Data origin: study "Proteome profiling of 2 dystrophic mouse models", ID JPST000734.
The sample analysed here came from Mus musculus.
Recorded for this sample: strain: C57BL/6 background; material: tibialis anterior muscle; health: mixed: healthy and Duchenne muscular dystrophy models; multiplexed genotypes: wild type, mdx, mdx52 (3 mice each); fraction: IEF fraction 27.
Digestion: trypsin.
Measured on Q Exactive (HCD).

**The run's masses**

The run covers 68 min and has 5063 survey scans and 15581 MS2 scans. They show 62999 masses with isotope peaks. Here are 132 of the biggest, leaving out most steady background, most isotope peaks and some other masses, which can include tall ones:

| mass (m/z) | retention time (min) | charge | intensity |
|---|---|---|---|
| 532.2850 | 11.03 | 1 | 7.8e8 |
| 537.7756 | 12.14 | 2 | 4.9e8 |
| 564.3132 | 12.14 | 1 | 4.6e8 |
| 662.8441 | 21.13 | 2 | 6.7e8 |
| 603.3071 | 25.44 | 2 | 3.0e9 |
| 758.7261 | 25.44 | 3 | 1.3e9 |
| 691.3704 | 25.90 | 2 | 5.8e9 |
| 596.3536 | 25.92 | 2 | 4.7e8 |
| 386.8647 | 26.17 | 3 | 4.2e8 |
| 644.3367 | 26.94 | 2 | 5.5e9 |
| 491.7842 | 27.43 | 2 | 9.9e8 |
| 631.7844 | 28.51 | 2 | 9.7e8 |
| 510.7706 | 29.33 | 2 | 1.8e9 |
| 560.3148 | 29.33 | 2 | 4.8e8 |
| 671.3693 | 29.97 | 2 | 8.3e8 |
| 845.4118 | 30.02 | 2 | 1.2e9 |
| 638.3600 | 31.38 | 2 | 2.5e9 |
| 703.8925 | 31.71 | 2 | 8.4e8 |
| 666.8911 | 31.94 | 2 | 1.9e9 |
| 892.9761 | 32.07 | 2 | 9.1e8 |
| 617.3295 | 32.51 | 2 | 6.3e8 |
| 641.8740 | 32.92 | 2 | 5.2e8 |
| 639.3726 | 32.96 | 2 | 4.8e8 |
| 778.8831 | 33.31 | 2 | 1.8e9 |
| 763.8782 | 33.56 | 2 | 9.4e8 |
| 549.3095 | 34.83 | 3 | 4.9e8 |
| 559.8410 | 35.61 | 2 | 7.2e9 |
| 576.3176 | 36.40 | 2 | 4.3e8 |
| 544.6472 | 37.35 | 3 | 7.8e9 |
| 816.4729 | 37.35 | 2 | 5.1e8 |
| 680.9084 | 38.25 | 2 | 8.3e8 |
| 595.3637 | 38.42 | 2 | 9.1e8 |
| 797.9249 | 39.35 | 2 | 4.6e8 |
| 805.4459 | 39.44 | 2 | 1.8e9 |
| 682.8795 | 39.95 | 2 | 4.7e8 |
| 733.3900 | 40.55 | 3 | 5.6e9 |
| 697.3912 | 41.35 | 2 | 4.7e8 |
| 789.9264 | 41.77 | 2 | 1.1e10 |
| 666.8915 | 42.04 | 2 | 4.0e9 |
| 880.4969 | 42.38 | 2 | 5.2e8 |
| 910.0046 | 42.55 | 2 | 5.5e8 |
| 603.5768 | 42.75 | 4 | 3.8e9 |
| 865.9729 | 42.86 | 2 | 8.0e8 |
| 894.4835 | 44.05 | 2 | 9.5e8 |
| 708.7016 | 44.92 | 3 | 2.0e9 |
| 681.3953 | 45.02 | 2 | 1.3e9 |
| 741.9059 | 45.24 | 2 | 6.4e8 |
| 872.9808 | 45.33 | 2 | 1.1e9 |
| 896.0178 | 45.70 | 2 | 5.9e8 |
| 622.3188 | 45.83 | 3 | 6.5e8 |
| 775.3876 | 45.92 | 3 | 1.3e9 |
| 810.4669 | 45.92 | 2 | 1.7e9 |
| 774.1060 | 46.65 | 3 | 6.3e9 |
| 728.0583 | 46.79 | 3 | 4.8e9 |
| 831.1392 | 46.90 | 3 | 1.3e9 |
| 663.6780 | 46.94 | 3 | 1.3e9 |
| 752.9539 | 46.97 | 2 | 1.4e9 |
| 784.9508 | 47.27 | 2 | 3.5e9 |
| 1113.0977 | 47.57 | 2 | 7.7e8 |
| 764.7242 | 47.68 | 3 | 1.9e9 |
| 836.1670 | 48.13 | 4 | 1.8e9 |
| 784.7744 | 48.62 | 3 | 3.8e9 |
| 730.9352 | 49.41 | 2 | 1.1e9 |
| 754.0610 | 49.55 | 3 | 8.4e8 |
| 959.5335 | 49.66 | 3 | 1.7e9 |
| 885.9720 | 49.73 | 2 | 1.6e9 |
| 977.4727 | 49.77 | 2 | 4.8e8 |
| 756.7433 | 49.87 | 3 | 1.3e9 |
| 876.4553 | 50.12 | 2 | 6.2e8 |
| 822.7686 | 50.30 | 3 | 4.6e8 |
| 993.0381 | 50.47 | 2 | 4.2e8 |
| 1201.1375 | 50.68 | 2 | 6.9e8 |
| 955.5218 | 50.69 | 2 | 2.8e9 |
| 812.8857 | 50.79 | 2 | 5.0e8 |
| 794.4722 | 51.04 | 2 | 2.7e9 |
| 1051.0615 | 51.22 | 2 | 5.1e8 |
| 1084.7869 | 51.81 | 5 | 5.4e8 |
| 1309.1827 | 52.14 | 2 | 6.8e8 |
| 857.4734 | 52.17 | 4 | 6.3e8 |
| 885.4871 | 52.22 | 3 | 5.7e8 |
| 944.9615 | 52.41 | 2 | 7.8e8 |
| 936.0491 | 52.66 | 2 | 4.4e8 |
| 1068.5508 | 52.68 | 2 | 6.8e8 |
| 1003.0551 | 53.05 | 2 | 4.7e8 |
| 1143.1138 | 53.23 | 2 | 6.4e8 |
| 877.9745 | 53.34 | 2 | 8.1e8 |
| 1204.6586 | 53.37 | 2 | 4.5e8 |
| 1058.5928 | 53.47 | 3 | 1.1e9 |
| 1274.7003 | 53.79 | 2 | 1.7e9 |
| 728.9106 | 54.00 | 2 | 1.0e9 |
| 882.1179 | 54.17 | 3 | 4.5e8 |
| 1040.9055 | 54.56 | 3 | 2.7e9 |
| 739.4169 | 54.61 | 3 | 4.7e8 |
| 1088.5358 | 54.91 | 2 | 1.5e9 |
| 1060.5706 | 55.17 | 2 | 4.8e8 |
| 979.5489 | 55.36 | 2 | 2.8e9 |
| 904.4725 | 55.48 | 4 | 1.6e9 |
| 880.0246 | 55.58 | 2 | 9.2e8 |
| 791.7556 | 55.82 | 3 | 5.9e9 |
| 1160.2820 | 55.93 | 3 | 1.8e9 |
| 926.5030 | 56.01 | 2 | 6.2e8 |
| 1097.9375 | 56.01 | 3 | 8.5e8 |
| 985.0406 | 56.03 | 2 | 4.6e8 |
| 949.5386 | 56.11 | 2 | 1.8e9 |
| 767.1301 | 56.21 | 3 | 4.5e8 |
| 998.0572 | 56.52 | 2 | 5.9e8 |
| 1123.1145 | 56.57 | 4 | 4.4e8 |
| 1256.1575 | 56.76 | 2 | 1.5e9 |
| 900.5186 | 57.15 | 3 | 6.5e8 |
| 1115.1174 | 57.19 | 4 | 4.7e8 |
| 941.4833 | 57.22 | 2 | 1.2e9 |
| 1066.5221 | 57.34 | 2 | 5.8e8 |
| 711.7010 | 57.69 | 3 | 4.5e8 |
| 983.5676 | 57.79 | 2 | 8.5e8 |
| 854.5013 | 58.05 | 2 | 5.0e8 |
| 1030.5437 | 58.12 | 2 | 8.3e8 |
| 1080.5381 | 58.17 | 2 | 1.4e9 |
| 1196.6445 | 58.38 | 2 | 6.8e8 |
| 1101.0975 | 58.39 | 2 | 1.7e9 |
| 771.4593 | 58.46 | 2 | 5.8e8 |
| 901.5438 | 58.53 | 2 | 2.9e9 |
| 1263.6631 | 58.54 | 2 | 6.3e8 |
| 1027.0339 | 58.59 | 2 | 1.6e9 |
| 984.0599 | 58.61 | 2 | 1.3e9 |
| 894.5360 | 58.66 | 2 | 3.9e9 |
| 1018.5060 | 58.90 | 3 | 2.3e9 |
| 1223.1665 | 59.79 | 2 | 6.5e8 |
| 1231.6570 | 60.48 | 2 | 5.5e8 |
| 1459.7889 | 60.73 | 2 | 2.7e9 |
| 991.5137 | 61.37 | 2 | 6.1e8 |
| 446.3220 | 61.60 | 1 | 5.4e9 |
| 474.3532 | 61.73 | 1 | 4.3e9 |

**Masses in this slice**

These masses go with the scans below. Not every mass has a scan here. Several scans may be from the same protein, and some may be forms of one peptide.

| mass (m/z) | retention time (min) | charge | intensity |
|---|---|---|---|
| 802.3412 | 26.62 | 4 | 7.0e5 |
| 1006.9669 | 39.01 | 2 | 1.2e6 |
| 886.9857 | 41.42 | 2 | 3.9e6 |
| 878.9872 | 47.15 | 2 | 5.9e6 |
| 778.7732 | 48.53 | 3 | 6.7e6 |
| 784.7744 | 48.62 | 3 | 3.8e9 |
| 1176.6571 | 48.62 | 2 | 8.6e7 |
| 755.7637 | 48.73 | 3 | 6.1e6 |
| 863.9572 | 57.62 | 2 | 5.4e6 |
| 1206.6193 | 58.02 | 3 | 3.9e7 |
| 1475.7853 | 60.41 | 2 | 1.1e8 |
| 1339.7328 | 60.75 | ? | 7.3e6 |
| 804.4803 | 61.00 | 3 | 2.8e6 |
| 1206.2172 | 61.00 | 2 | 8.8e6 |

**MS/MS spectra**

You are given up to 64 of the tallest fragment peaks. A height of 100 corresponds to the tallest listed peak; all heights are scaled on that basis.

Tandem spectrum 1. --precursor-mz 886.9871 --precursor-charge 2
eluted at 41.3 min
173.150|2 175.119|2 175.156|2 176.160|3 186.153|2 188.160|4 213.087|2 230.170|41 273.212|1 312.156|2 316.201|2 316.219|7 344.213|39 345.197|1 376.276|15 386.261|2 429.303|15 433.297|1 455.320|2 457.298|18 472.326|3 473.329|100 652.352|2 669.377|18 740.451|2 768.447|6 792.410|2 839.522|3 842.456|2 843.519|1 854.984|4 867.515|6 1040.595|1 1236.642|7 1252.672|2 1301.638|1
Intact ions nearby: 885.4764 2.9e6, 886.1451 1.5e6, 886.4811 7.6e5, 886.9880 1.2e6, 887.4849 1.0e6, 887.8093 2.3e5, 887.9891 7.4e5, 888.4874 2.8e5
Interpreted peaks: 473.329 = y2, 230.170 = cleaved tag, 344.213 = b1, 457.298 = b2, 669.377 = b4, 376.276 = y1, 429.303 = a2, 316.219 = a1, 1236.642 = b10-CH4SO, 768.447 = b5, 867.515 = b6, 854.984 = parent-CH4SO 2+, 839.522 = a6, 213.087 = internal-PD, 740.451 = a5, 842.456 = y6-CH4SO, 455.320 = y2-H2O, 312.156 = internal-PDV, 652.352 = b4-NH3, 1252.672 = y10-CH4SO, 1040.595 = y8-CH4SO
Proposed peptides:
1. [TMT6plex]-NLPDVVM[Oxidation]NGDPK[TMT6plex], probability 99%
Source protein: Cysteine desulfurase (Nfs1, Q9Z1J3)

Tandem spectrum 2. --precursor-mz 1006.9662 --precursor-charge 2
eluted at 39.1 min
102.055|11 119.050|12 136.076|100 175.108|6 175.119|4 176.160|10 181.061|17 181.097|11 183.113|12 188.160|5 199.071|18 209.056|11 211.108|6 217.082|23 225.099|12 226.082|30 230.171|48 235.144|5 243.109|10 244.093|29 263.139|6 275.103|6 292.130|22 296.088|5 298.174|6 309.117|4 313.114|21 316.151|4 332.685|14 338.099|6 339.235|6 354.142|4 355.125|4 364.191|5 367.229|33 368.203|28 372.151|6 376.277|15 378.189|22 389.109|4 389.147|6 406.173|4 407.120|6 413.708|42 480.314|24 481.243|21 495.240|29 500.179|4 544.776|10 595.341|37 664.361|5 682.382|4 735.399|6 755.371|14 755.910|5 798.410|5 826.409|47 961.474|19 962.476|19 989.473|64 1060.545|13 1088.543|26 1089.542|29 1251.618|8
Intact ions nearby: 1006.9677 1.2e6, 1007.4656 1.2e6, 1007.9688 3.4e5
Interpreted peaks: 136.076 = Y immonium, 989.473 = b6, 230.171 = cleaved tag, 826.409 = b5, 595.341 = b3, 367.229 = b1, 1089.542 = b7 iso1, 1088.543 = b7, 480.314 = b2, 962.476 = a6 iso1, 961.474 = a6, 755.371 = b4, 1060.545 = a7, 102.055 = E immonium, 544.776 = b7 2+, 175.108 = y2, 389.147 = internal-IDC[Carbamidomethyl], 372.151 = internal-QNE, 339.235 = a1, 798.410 = a5, 316.151 = internal-SEV, 406.173 = internal-YQN, 354.142 = internal-QNE-H2O
Proposed peptides:
1. [TMT6plex]-HIDC[Carbamidomethyl]AYVYQNESEVG, probability 99%
Source protein: aldose reductase (Akr1b10, Q8BIV6)

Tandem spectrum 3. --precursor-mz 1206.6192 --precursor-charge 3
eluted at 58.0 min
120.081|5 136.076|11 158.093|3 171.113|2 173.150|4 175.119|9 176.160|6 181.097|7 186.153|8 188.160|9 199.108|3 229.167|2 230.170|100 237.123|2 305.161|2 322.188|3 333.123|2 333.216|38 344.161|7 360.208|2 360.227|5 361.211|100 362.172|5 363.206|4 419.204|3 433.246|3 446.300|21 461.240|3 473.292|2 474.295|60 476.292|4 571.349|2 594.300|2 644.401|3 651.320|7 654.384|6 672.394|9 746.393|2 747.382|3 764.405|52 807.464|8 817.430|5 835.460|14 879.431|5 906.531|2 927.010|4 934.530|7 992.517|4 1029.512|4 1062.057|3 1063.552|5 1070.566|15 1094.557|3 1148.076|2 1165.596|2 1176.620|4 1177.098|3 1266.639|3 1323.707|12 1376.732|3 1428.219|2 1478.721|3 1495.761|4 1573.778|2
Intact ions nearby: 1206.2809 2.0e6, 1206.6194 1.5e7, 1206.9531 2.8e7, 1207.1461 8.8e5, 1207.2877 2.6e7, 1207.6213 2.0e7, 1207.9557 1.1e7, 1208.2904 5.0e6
Interpreted peaks: 230.170 = cleaved tag, 361.211 = b1, 474.295 = b2, 764.405 = y7, 333.216 = a1, 446.300 = a2, 1070.566 = y18 2+, 835.460 = b5, 1323.707 = y12, 136.076 = Y immonium, 672.394 = b4, 175.119 = y1, 807.464 = a5, 344.161 = internal-PTY-H2O, 651.320 = y6, 181.097 = internal-PT-H2O, 934.530 = b6, 654.384 = b4-H2O, 1063.552 = y10, 879.431 = y8, 362.172 = internal-PTY, 120.081 = F immonium, 992.517 = y9, 927.010 = y15 2+, 1495.761 = y14, 199.108 = internal-PT, 1094.557 = b7, 1266.639 = b9, 158.093 = y1-NH3, 747.382 = y7-NH3, 419.204 = y3-NH3, 322.188 = y2, 461.240 = internal-PTYV, 644.401 = a4, 1062.057 = b15 2+, 1478.721 = b11, 333.123 = internal-C[Carbamidomethyl]AT, 1148.076 = b17 2+, 171.113 = internal-LG, 594.300 = y5, 571.349 = b3, 305.161 = y2-NH3, 1165.596 = b8, 746.393 = y7-H2O, 906.531 = a6
Proposed peptides:
1. [TMT6plex]-MLPTYVC[Carbamidomethyl]ATPDGTEK[TMT6plex]GDFLALDLGGTNFR, probability 99%
Source protein: Hexokinase-2 (Hk2, O08528)

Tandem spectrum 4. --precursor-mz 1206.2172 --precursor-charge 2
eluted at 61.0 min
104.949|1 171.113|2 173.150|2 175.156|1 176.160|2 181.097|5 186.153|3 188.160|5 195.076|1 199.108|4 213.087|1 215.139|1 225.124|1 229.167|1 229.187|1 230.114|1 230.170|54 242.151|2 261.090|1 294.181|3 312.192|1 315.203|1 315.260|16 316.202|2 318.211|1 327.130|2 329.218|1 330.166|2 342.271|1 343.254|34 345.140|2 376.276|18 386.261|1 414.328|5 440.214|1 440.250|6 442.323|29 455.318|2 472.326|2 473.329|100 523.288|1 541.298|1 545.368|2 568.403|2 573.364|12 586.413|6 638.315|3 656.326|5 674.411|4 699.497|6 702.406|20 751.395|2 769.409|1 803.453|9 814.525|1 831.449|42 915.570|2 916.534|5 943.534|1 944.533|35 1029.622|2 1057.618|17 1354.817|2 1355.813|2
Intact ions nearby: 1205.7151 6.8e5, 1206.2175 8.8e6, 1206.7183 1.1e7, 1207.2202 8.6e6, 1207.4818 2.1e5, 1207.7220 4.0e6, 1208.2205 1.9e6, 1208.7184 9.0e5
Interpreted peaks: 473.329 = y2, 230.170 = cleaved tag, 831.449 = b5, 944.533 = b6, 343.254 = b1, 442.323 = b2, 702.406 = b4, 376.276 = y1, 1057.618 = b7, 315.260 = a1, 573.364 = b3, 803.453 = a5, 699.497 = y4, 586.413 = y3, 440.250 = internal-PTLQ, 181.097 = internal-PT-H2O, 656.326 = internal-PTLQTD, 414.328 = a2, 916.534 = a6, 674.411 = a4, 199.108 = internal-PT, 294.181 = internal-LPT-H2O, 1355.813 = y10 iso1, 1354.817 = y10, 545.368 = a3, 1029.622 = a7, 242.151 = internal-LQ, 171.113 = internal-PT-CO, 915.570 = y6, 327.130 = internal-QTD-H2O, 330.166 = internal-TDL, 455.318 = y2-H2O, 345.140 = internal-QTD, 568.403 = y3-H2O, 814.525 = y5, 215.139 = internal-TL, 261.090 = internal-ME, 312.192 = internal-LPT, 230.114 = internal-QT, 541.298 = internal-PTLQT
Proposed peptides:
1. [TMT6plex]-LVMEELLPTLQTDLLPK[TMT6plex], probability 99%
Source protein: Protein Niban 1 (Niban1, Q3UW53)

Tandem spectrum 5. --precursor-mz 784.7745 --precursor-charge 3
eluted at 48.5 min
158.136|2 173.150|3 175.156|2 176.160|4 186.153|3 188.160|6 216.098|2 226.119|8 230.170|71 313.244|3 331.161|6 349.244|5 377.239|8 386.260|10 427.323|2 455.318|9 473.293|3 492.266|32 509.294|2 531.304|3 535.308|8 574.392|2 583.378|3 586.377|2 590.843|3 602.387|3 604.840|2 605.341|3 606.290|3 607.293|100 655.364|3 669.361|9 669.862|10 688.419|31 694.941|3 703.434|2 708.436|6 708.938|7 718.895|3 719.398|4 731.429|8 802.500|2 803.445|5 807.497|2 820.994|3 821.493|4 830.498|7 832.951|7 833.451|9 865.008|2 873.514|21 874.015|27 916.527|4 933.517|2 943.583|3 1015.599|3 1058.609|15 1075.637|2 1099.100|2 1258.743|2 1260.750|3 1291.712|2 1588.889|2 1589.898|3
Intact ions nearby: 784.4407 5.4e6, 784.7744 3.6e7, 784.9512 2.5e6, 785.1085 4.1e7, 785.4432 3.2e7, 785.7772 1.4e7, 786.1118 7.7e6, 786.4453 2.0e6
Interpreted peaks: 607.293 = b3, 230.170 = cleaved tag, 492.266 = b2, 688.419 = y4, 874.015 = y11 2+ iso1, 873.514 = y11 2+, 669.862 = b7 2+ iso1, 455.318 = internal-PK[TMT6plex], 833.451 = b10 2+ iso1, 669.361 = b7 2+, 731.429 = internal-PK[TMT6plex]FE, 377.239 = b1, 226.119 = internal-PQ, 830.498 = internal-PK[TMT6plex]FEV, 832.951 = b10 2+, 331.161 = y3, 803.445 = y5, 349.244 = a1, 916.527 = y6, 719.398 = b8 2+ iso1, 943.583 = internal-PK[TMT6plex]FEVI, 473.293 = internal-DK[TMT6plex], 531.304 = b5 2+, 718.895 = b8 2+, 1015.599 = y7, 602.387 = internal-PK[TMT6plex]F, 583.378 = internal-K[TMT6plex]PQ, 605.341 = b6 2+ iso1, 604.840 = b6 2+, 865.008 = y11-NH3 2+, 1291.712 = y9, 427.323 = internal-PK[TMT6plex]-CO, 216.098 = y2-H2O, 586.377 = internal-IDK[TMT6plex]
Proposed peptides:
1. [TMT6plex]-FDDPK[TMT6plex]FEVIDK[TMT6plex]PQS, probability 99%
Source protein: ATP synthase peripheral stalk subunit F6, mitochondrial (Atp5pf, P97450)

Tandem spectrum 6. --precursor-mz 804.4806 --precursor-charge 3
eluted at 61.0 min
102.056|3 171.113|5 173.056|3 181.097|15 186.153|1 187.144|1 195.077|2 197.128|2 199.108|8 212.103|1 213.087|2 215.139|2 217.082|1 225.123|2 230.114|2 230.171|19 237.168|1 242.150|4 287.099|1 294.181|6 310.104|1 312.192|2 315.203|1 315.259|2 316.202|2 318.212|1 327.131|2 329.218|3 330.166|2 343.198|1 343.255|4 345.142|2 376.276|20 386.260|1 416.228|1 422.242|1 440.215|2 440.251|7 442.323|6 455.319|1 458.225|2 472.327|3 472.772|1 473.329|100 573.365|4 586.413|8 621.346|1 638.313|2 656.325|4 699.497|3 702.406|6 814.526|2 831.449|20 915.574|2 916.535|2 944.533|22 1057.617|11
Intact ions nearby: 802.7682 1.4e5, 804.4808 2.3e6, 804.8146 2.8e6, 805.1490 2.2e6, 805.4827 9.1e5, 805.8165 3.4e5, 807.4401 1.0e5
The same neutral mass as scan 4, in a different charge state and at about the same time. The peaks in common include that scan's b6, b7, y1, y2, y3, y4, y5 and y6.
Interpreted peaks: 473.329 = y2, 944.533 = b6, 376.276 = y1, 831.449 = b5, 230.171 = cleaved tag, 181.097 = internal-PT-H2O, 1057.617 = b7, 199.108 = internal-PT, 586.413 = y3, 440.251 = internal-PTLQ, 294.181 = internal-LPT-H2O, 702.406 = b4, 442.323 = b2, 171.113 = internal-PT-CO, 242.150 = internal-LQ, 343.255 = b1, 573.365 = b3, 656.325 = internal-PTLQTD, 102.056 = E immonium, 699.497 = y4, 915.574 = y6, 916.535 = a6, 330.166 = internal-TDL, 345.142 = internal-QTD, 197.128 = internal-TL-H2O, 327.131 = internal-QTD-H2O, 315.259 = a1, 215.139 = internal-TL, 312.192 = internal-LPT, 230.114 = internal-QT, 458.225 = internal-LQTD, 814.526 = y5, 455.319 = y2-H2O, 187.144 = internal-TL-CO, 212.103 = internal-QT-H2O, 237.168 = y2 2+, 217.082 = internal-TD, 343.198 = internal-TLQ
Proposed peptides:
1. [TMT6plex]-LVMEELLPTLQTDLLPK[TMT6plex], probability 99%
Source protein: Protein Niban 1 (Niban1, Q3UW53)

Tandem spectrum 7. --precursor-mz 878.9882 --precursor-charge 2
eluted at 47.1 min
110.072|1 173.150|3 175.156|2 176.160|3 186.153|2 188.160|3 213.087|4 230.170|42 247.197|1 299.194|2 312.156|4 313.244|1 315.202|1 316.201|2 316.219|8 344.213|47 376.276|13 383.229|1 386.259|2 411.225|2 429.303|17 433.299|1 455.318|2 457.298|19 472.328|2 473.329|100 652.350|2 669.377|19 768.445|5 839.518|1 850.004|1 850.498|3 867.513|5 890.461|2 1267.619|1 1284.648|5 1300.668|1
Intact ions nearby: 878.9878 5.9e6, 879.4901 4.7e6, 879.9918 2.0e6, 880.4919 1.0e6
Against scan 1, the neutral mass is about 16.00 Da lighter. Recurring here: that scan's b1, b2, b4, b5, b6, y1 and y2.
Interpreted peaks: 473.329 = y2, 344.213 = b1, 230.170 = cleaved tag, 457.298 = b2, 669.377 = b4, 429.303 = a2, 376.276 = y1, 316.219 = a1, 768.445 = b5, 1284.648 = b10, 867.513 = b6, 213.087 = internal-PD, 312.156 = internal-PDV, 455.318 = y2-H2O, 411.225 = internal-PDVV, 890.461 = y6, 652.350 = b4-NH3, 1300.668 = y10, 1267.619 = b10-NH3, 839.518 = a6
Proposed peptides:
1. [TMT6plex]-NLPDVVMNGDPK[TMT6plex], probability 99%
Source protein: Cysteine desulfurase (Nfs1, Q9Z1J3)

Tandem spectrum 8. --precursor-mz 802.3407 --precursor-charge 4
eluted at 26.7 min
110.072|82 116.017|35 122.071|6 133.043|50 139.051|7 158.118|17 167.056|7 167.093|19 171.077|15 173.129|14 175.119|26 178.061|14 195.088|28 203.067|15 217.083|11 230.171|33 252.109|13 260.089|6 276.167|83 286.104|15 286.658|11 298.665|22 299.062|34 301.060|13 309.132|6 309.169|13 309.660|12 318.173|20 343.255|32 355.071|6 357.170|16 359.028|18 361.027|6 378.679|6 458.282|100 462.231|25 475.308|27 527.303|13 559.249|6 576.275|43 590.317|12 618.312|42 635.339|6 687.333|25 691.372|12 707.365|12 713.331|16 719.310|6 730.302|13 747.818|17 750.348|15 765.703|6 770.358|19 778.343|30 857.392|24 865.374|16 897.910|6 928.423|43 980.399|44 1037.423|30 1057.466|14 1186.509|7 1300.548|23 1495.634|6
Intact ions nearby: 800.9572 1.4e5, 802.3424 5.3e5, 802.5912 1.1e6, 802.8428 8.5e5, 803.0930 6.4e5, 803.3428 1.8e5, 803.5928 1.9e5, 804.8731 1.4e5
Interpreted peaks: 458.282 = b2, 276.167 = y2, 110.072 = H immonium, 133.043 = C(cam) immonium, 980.399 = b6, 576.275 = y5, 928.423 = y9, 618.312 = b3, 230.171 = cleaved tag, 343.255 = b1, 778.343 = b4, 1037.423 = b7, 195.088 = internal-GH, 175.119 = y1, 462.231 = y4, 857.392 = y8, 1300.548 = y12, 770.358 = y7, 167.093 = internal-GH-CO, 747.818 = y14 2+, 357.170 = y6 2+, 865.374 = b5, 713.331 = y6, 203.067 = internal-SD, 750.348 = a4, 1057.466 = y10, 252.109 = internal-HN, 590.317 = a3, 217.083 = internal-TD, 1186.509 = y11, 719.310 = y13 2+, 309.132 = internal-GHN, 260.089 = internal-SDG, 559.249 = y5-NH3
Proposed peptides:
1. [TMT6plex]-LDC[Carbamidomethyl]C[Carbamidomethyl]SDGC[Carbamidomethyl]TDSLVGHNEEASGHNGETR, probability 99%
Source protein: Hamartin (Tsc1, Q9EP53)

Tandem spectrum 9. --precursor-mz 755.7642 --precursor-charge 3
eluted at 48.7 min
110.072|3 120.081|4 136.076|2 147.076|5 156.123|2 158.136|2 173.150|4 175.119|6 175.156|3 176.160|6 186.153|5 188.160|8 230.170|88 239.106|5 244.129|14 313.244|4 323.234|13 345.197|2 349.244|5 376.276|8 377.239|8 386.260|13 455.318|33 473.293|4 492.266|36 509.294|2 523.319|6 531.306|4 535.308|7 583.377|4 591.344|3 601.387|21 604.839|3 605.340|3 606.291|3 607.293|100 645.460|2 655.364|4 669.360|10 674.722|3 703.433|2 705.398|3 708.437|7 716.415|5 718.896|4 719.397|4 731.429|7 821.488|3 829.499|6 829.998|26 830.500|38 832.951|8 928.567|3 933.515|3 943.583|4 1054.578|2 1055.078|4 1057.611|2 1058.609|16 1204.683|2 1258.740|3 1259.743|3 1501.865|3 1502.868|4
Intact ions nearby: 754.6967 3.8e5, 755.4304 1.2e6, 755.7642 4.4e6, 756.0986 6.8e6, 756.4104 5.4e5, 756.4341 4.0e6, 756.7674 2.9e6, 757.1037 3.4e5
Compared with scan 5, the neutral mass is about 87.03 Da lighter. Shared peaks include scan 5's b1, b2, b3, b5 2+, b6 2+, b7 2+, b8 2+ and b10 2+. Shifted by that mass: that scan's y3 to 244.129 (y2 here), y4 to 601.387 (y3 here), y5 to 716.415 (y4 here), y6 to 829.499 (y5 here), y7 to 928.567 (y6 here).
Interpreted peaks: 607.293 = b3, 230.170 = cleaved tag, 830.500 = internal-PK[TMT6plex]FEV, 492.266 = b2, 455.318 = internal-PK[TMT6plex], 829.998 = y10 2+, 601.387 = y3, 244.129 = y2, 669.360 = b7 2+, 832.951 = b10 2+, 377.239 = b1, 731.429 = internal-PK[TMT6plex]FE, 829.499 = y5, 716.415 = y4, 349.244 = a1, 147.076 = y1, 719.397 = b8 2+ iso1, 943.583 = internal-PK[TMT6plex]FEVI, 718.896 = b8 2+, 473.293 = internal-DK[TMT6plex], 531.306 = b5 2+, 120.081 = F immonium, 583.377 = y3-H2O, 605.340 = b6 2+ iso1, 928.567 = y6, 821.488 = y10-NH3 2+, 604.839 = b6 2+, 1204.683 = y8, 1057.611 = y7
Proposed peptides:
1. [TMT6plex]-FDDPK[TMT6plex]FEVIDK[TMT6plex]PQ, probability 99%
Source protein: ATP synthase peripheral stalk subunit F6, mitochondrial (Atp5pf, P97450)

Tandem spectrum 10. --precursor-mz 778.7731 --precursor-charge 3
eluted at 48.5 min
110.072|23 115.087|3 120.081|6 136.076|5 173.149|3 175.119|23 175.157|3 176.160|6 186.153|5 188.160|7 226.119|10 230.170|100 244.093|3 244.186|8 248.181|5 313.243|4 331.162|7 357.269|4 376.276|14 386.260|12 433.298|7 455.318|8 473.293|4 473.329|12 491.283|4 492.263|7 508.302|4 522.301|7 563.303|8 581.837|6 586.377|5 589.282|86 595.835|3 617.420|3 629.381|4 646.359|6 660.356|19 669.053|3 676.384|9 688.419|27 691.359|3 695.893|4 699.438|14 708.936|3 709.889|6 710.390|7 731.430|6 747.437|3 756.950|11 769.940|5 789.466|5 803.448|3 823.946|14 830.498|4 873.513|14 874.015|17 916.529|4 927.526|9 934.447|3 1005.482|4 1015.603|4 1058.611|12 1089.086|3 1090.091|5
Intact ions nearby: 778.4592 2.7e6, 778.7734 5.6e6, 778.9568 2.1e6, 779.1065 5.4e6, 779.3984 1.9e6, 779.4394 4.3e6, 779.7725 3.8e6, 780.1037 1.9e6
Relative to scan 5, this peptide measures about 18.00 Da lighter. The peaks in common include scan 5's b2, y3, y4, y5, y6, y7 and y11 2+. Shifted by that mass, divided by the ion's charge: that scan's b3 to 589.282, b5 2+ to 522.301, b6 2+ to 595.835, b7 2+ to 660.356, b8 2+ to 709.889.
Interpreted peaks: 230.170 = cleaved tag, 589.282 = b3, 688.419 = y4, 660.356 = b7 2+, 874.015 = y11 2+ iso1, 823.946 = b10 2+, 873.513 = y11 2+, 710.390 = b8 2+ iso1, 522.301 = b5 2+, 331.162 = y3, 492.263 = b2, 731.430 = internal-PK[TMT6plex]FE, 120.081 = F immonium, 709.889 = b8 2+, 646.359 = y9 2+, 586.377 = internal-IDK[TMT6plex], 830.498 = internal-PK[TMT6plex]FEV, 508.302 = y7 2+, 916.529 = y6, 1015.603 = y7, 803.448 = y5, 595.835 = b6 2+
Proposed peptides:
1. [TMT6plex]-FDD[Dehydrated]PK[TMT6plex]FEVIDK[TMT6plex]PQS, probability 85%
Source protein: ATP synthase peripheral stalk subunit F6, mitochondrial (Atp5pf, P97450)

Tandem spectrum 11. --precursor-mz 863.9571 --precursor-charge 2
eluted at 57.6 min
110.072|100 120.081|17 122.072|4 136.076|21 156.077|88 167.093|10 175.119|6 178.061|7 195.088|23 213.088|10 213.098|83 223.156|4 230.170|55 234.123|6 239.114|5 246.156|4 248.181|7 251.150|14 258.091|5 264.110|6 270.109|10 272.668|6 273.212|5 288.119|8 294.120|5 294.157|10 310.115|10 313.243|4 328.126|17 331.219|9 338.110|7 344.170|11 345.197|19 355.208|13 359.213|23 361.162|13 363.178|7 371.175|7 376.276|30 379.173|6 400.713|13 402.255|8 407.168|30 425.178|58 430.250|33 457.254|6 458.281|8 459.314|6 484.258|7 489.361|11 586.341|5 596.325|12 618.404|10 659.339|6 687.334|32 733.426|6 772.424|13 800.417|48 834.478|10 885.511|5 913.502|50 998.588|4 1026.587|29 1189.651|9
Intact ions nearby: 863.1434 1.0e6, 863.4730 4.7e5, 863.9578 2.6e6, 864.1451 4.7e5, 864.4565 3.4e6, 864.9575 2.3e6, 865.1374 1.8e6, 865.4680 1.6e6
Interpreted peaks: 110.072 = H immonium, 156.077 = y1, 213.098 = y2, 425.178 = y4, 230.170 = cleaved tag, 913.502 = b6, 800.417 = b5, 430.250 = b2, 687.334 = b4, 407.168 = y4-H2O, 1026.587 = b7, 195.088 = y2-H2O, 359.213 = b1, 136.076 = Y immonium, 328.126 = y3, 772.424 = a5, 270.109 = internal-PDG, 213.088 = internal-PD, 310.115 = y3-H2O, 1189.651 = b8, 331.219 = a1, 402.255 = a2, 371.175 = internal-PC[Carbamidomethyl]I, 484.258 = internal-PC[Carbamidomethyl]IL, 659.339 = a4, 258.091 = internal-PC[Carbamidomethyl], 885.511 = a6, 998.588 = a7
Proposed peptides:
1. [TMT6plex]-EAPC[Carbamidomethyl]ILIYIPDGH, probability 99%
Source protein: Bifunctional glutamate/proline--tRNA ligase (Eprs1, Q8CGC7)

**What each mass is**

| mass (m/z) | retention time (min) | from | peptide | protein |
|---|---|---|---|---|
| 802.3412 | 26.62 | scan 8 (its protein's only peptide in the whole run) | [TMT6plex]-LDC[Carbamidomethyl]C[Carbamidomethyl]SDGC[Carbamidomethyl]TDSLVGHNEEASGHNGETR | Tsc1 (rests on one peptide) |
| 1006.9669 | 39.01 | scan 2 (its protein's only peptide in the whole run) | [TMT6plex]-HIDC[Carbamidomethyl]AYVYQNESEVG | Akr1b10 (rests on one peptide) |
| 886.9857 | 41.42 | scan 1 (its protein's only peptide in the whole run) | [TMT6plex]-NLPDVVM[Oxidation]NGDPK[TMT6plex] | Nfs1 (rests on one peptide) |
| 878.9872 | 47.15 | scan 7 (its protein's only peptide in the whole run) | [TMT6plex]-NLPDVVMNGDPK[TMT6plex] | Nfs1 (rests on one peptide) |
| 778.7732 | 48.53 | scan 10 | [TMT6plex]-FDD[Dehydrated]PK[TMT6plex]FEVIDK[TMT6plex]PQS | Atp5pf |
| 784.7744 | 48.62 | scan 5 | [TMT6plex]-FDDPK[TMT6plex]FEVIDK[TMT6plex]PQS | Atp5pf |
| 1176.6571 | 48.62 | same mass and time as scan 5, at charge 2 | [TMT6plex]-FDDPK[TMT6plex]FEVIDK[TMT6plex]PQS | Atp5pf |
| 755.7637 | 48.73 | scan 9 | [TMT6plex]-FDDPK[TMT6plex]FEVIDK[TMT6plex]PQ | Atp5pf |
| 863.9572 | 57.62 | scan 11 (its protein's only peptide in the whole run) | [TMT6plex]-EAPC[Carbamidomethyl]ILIYIPDGH | Eprs1 (rests on one peptide) |
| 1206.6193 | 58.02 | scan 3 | [TMT6plex]-MLPTYVC[Carbamidomethyl]ATPDGTEK[TMT6plex]GDFLALDLGGTNFR | Hk2 |
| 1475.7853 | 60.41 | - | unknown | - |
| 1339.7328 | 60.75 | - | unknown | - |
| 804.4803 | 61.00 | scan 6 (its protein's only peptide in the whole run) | [TMT6plex]-LVMEELLPTLQTDLLPK[TMT6plex] | Niban1 (rests on one peptide) |
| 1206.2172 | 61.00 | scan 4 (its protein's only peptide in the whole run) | [TMT6plex]-LVMEELLPTLQTDLLPK[TMT6plex] | Niban1 (rests on one peptide) |

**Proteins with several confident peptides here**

- Scans 5, 9 and 10: 2 peptides of ATP synthase peripheral stalk subunit F6, mitochondrial (Atp5pf, P97450). These scans cover residues 95-108 of its 108 residues.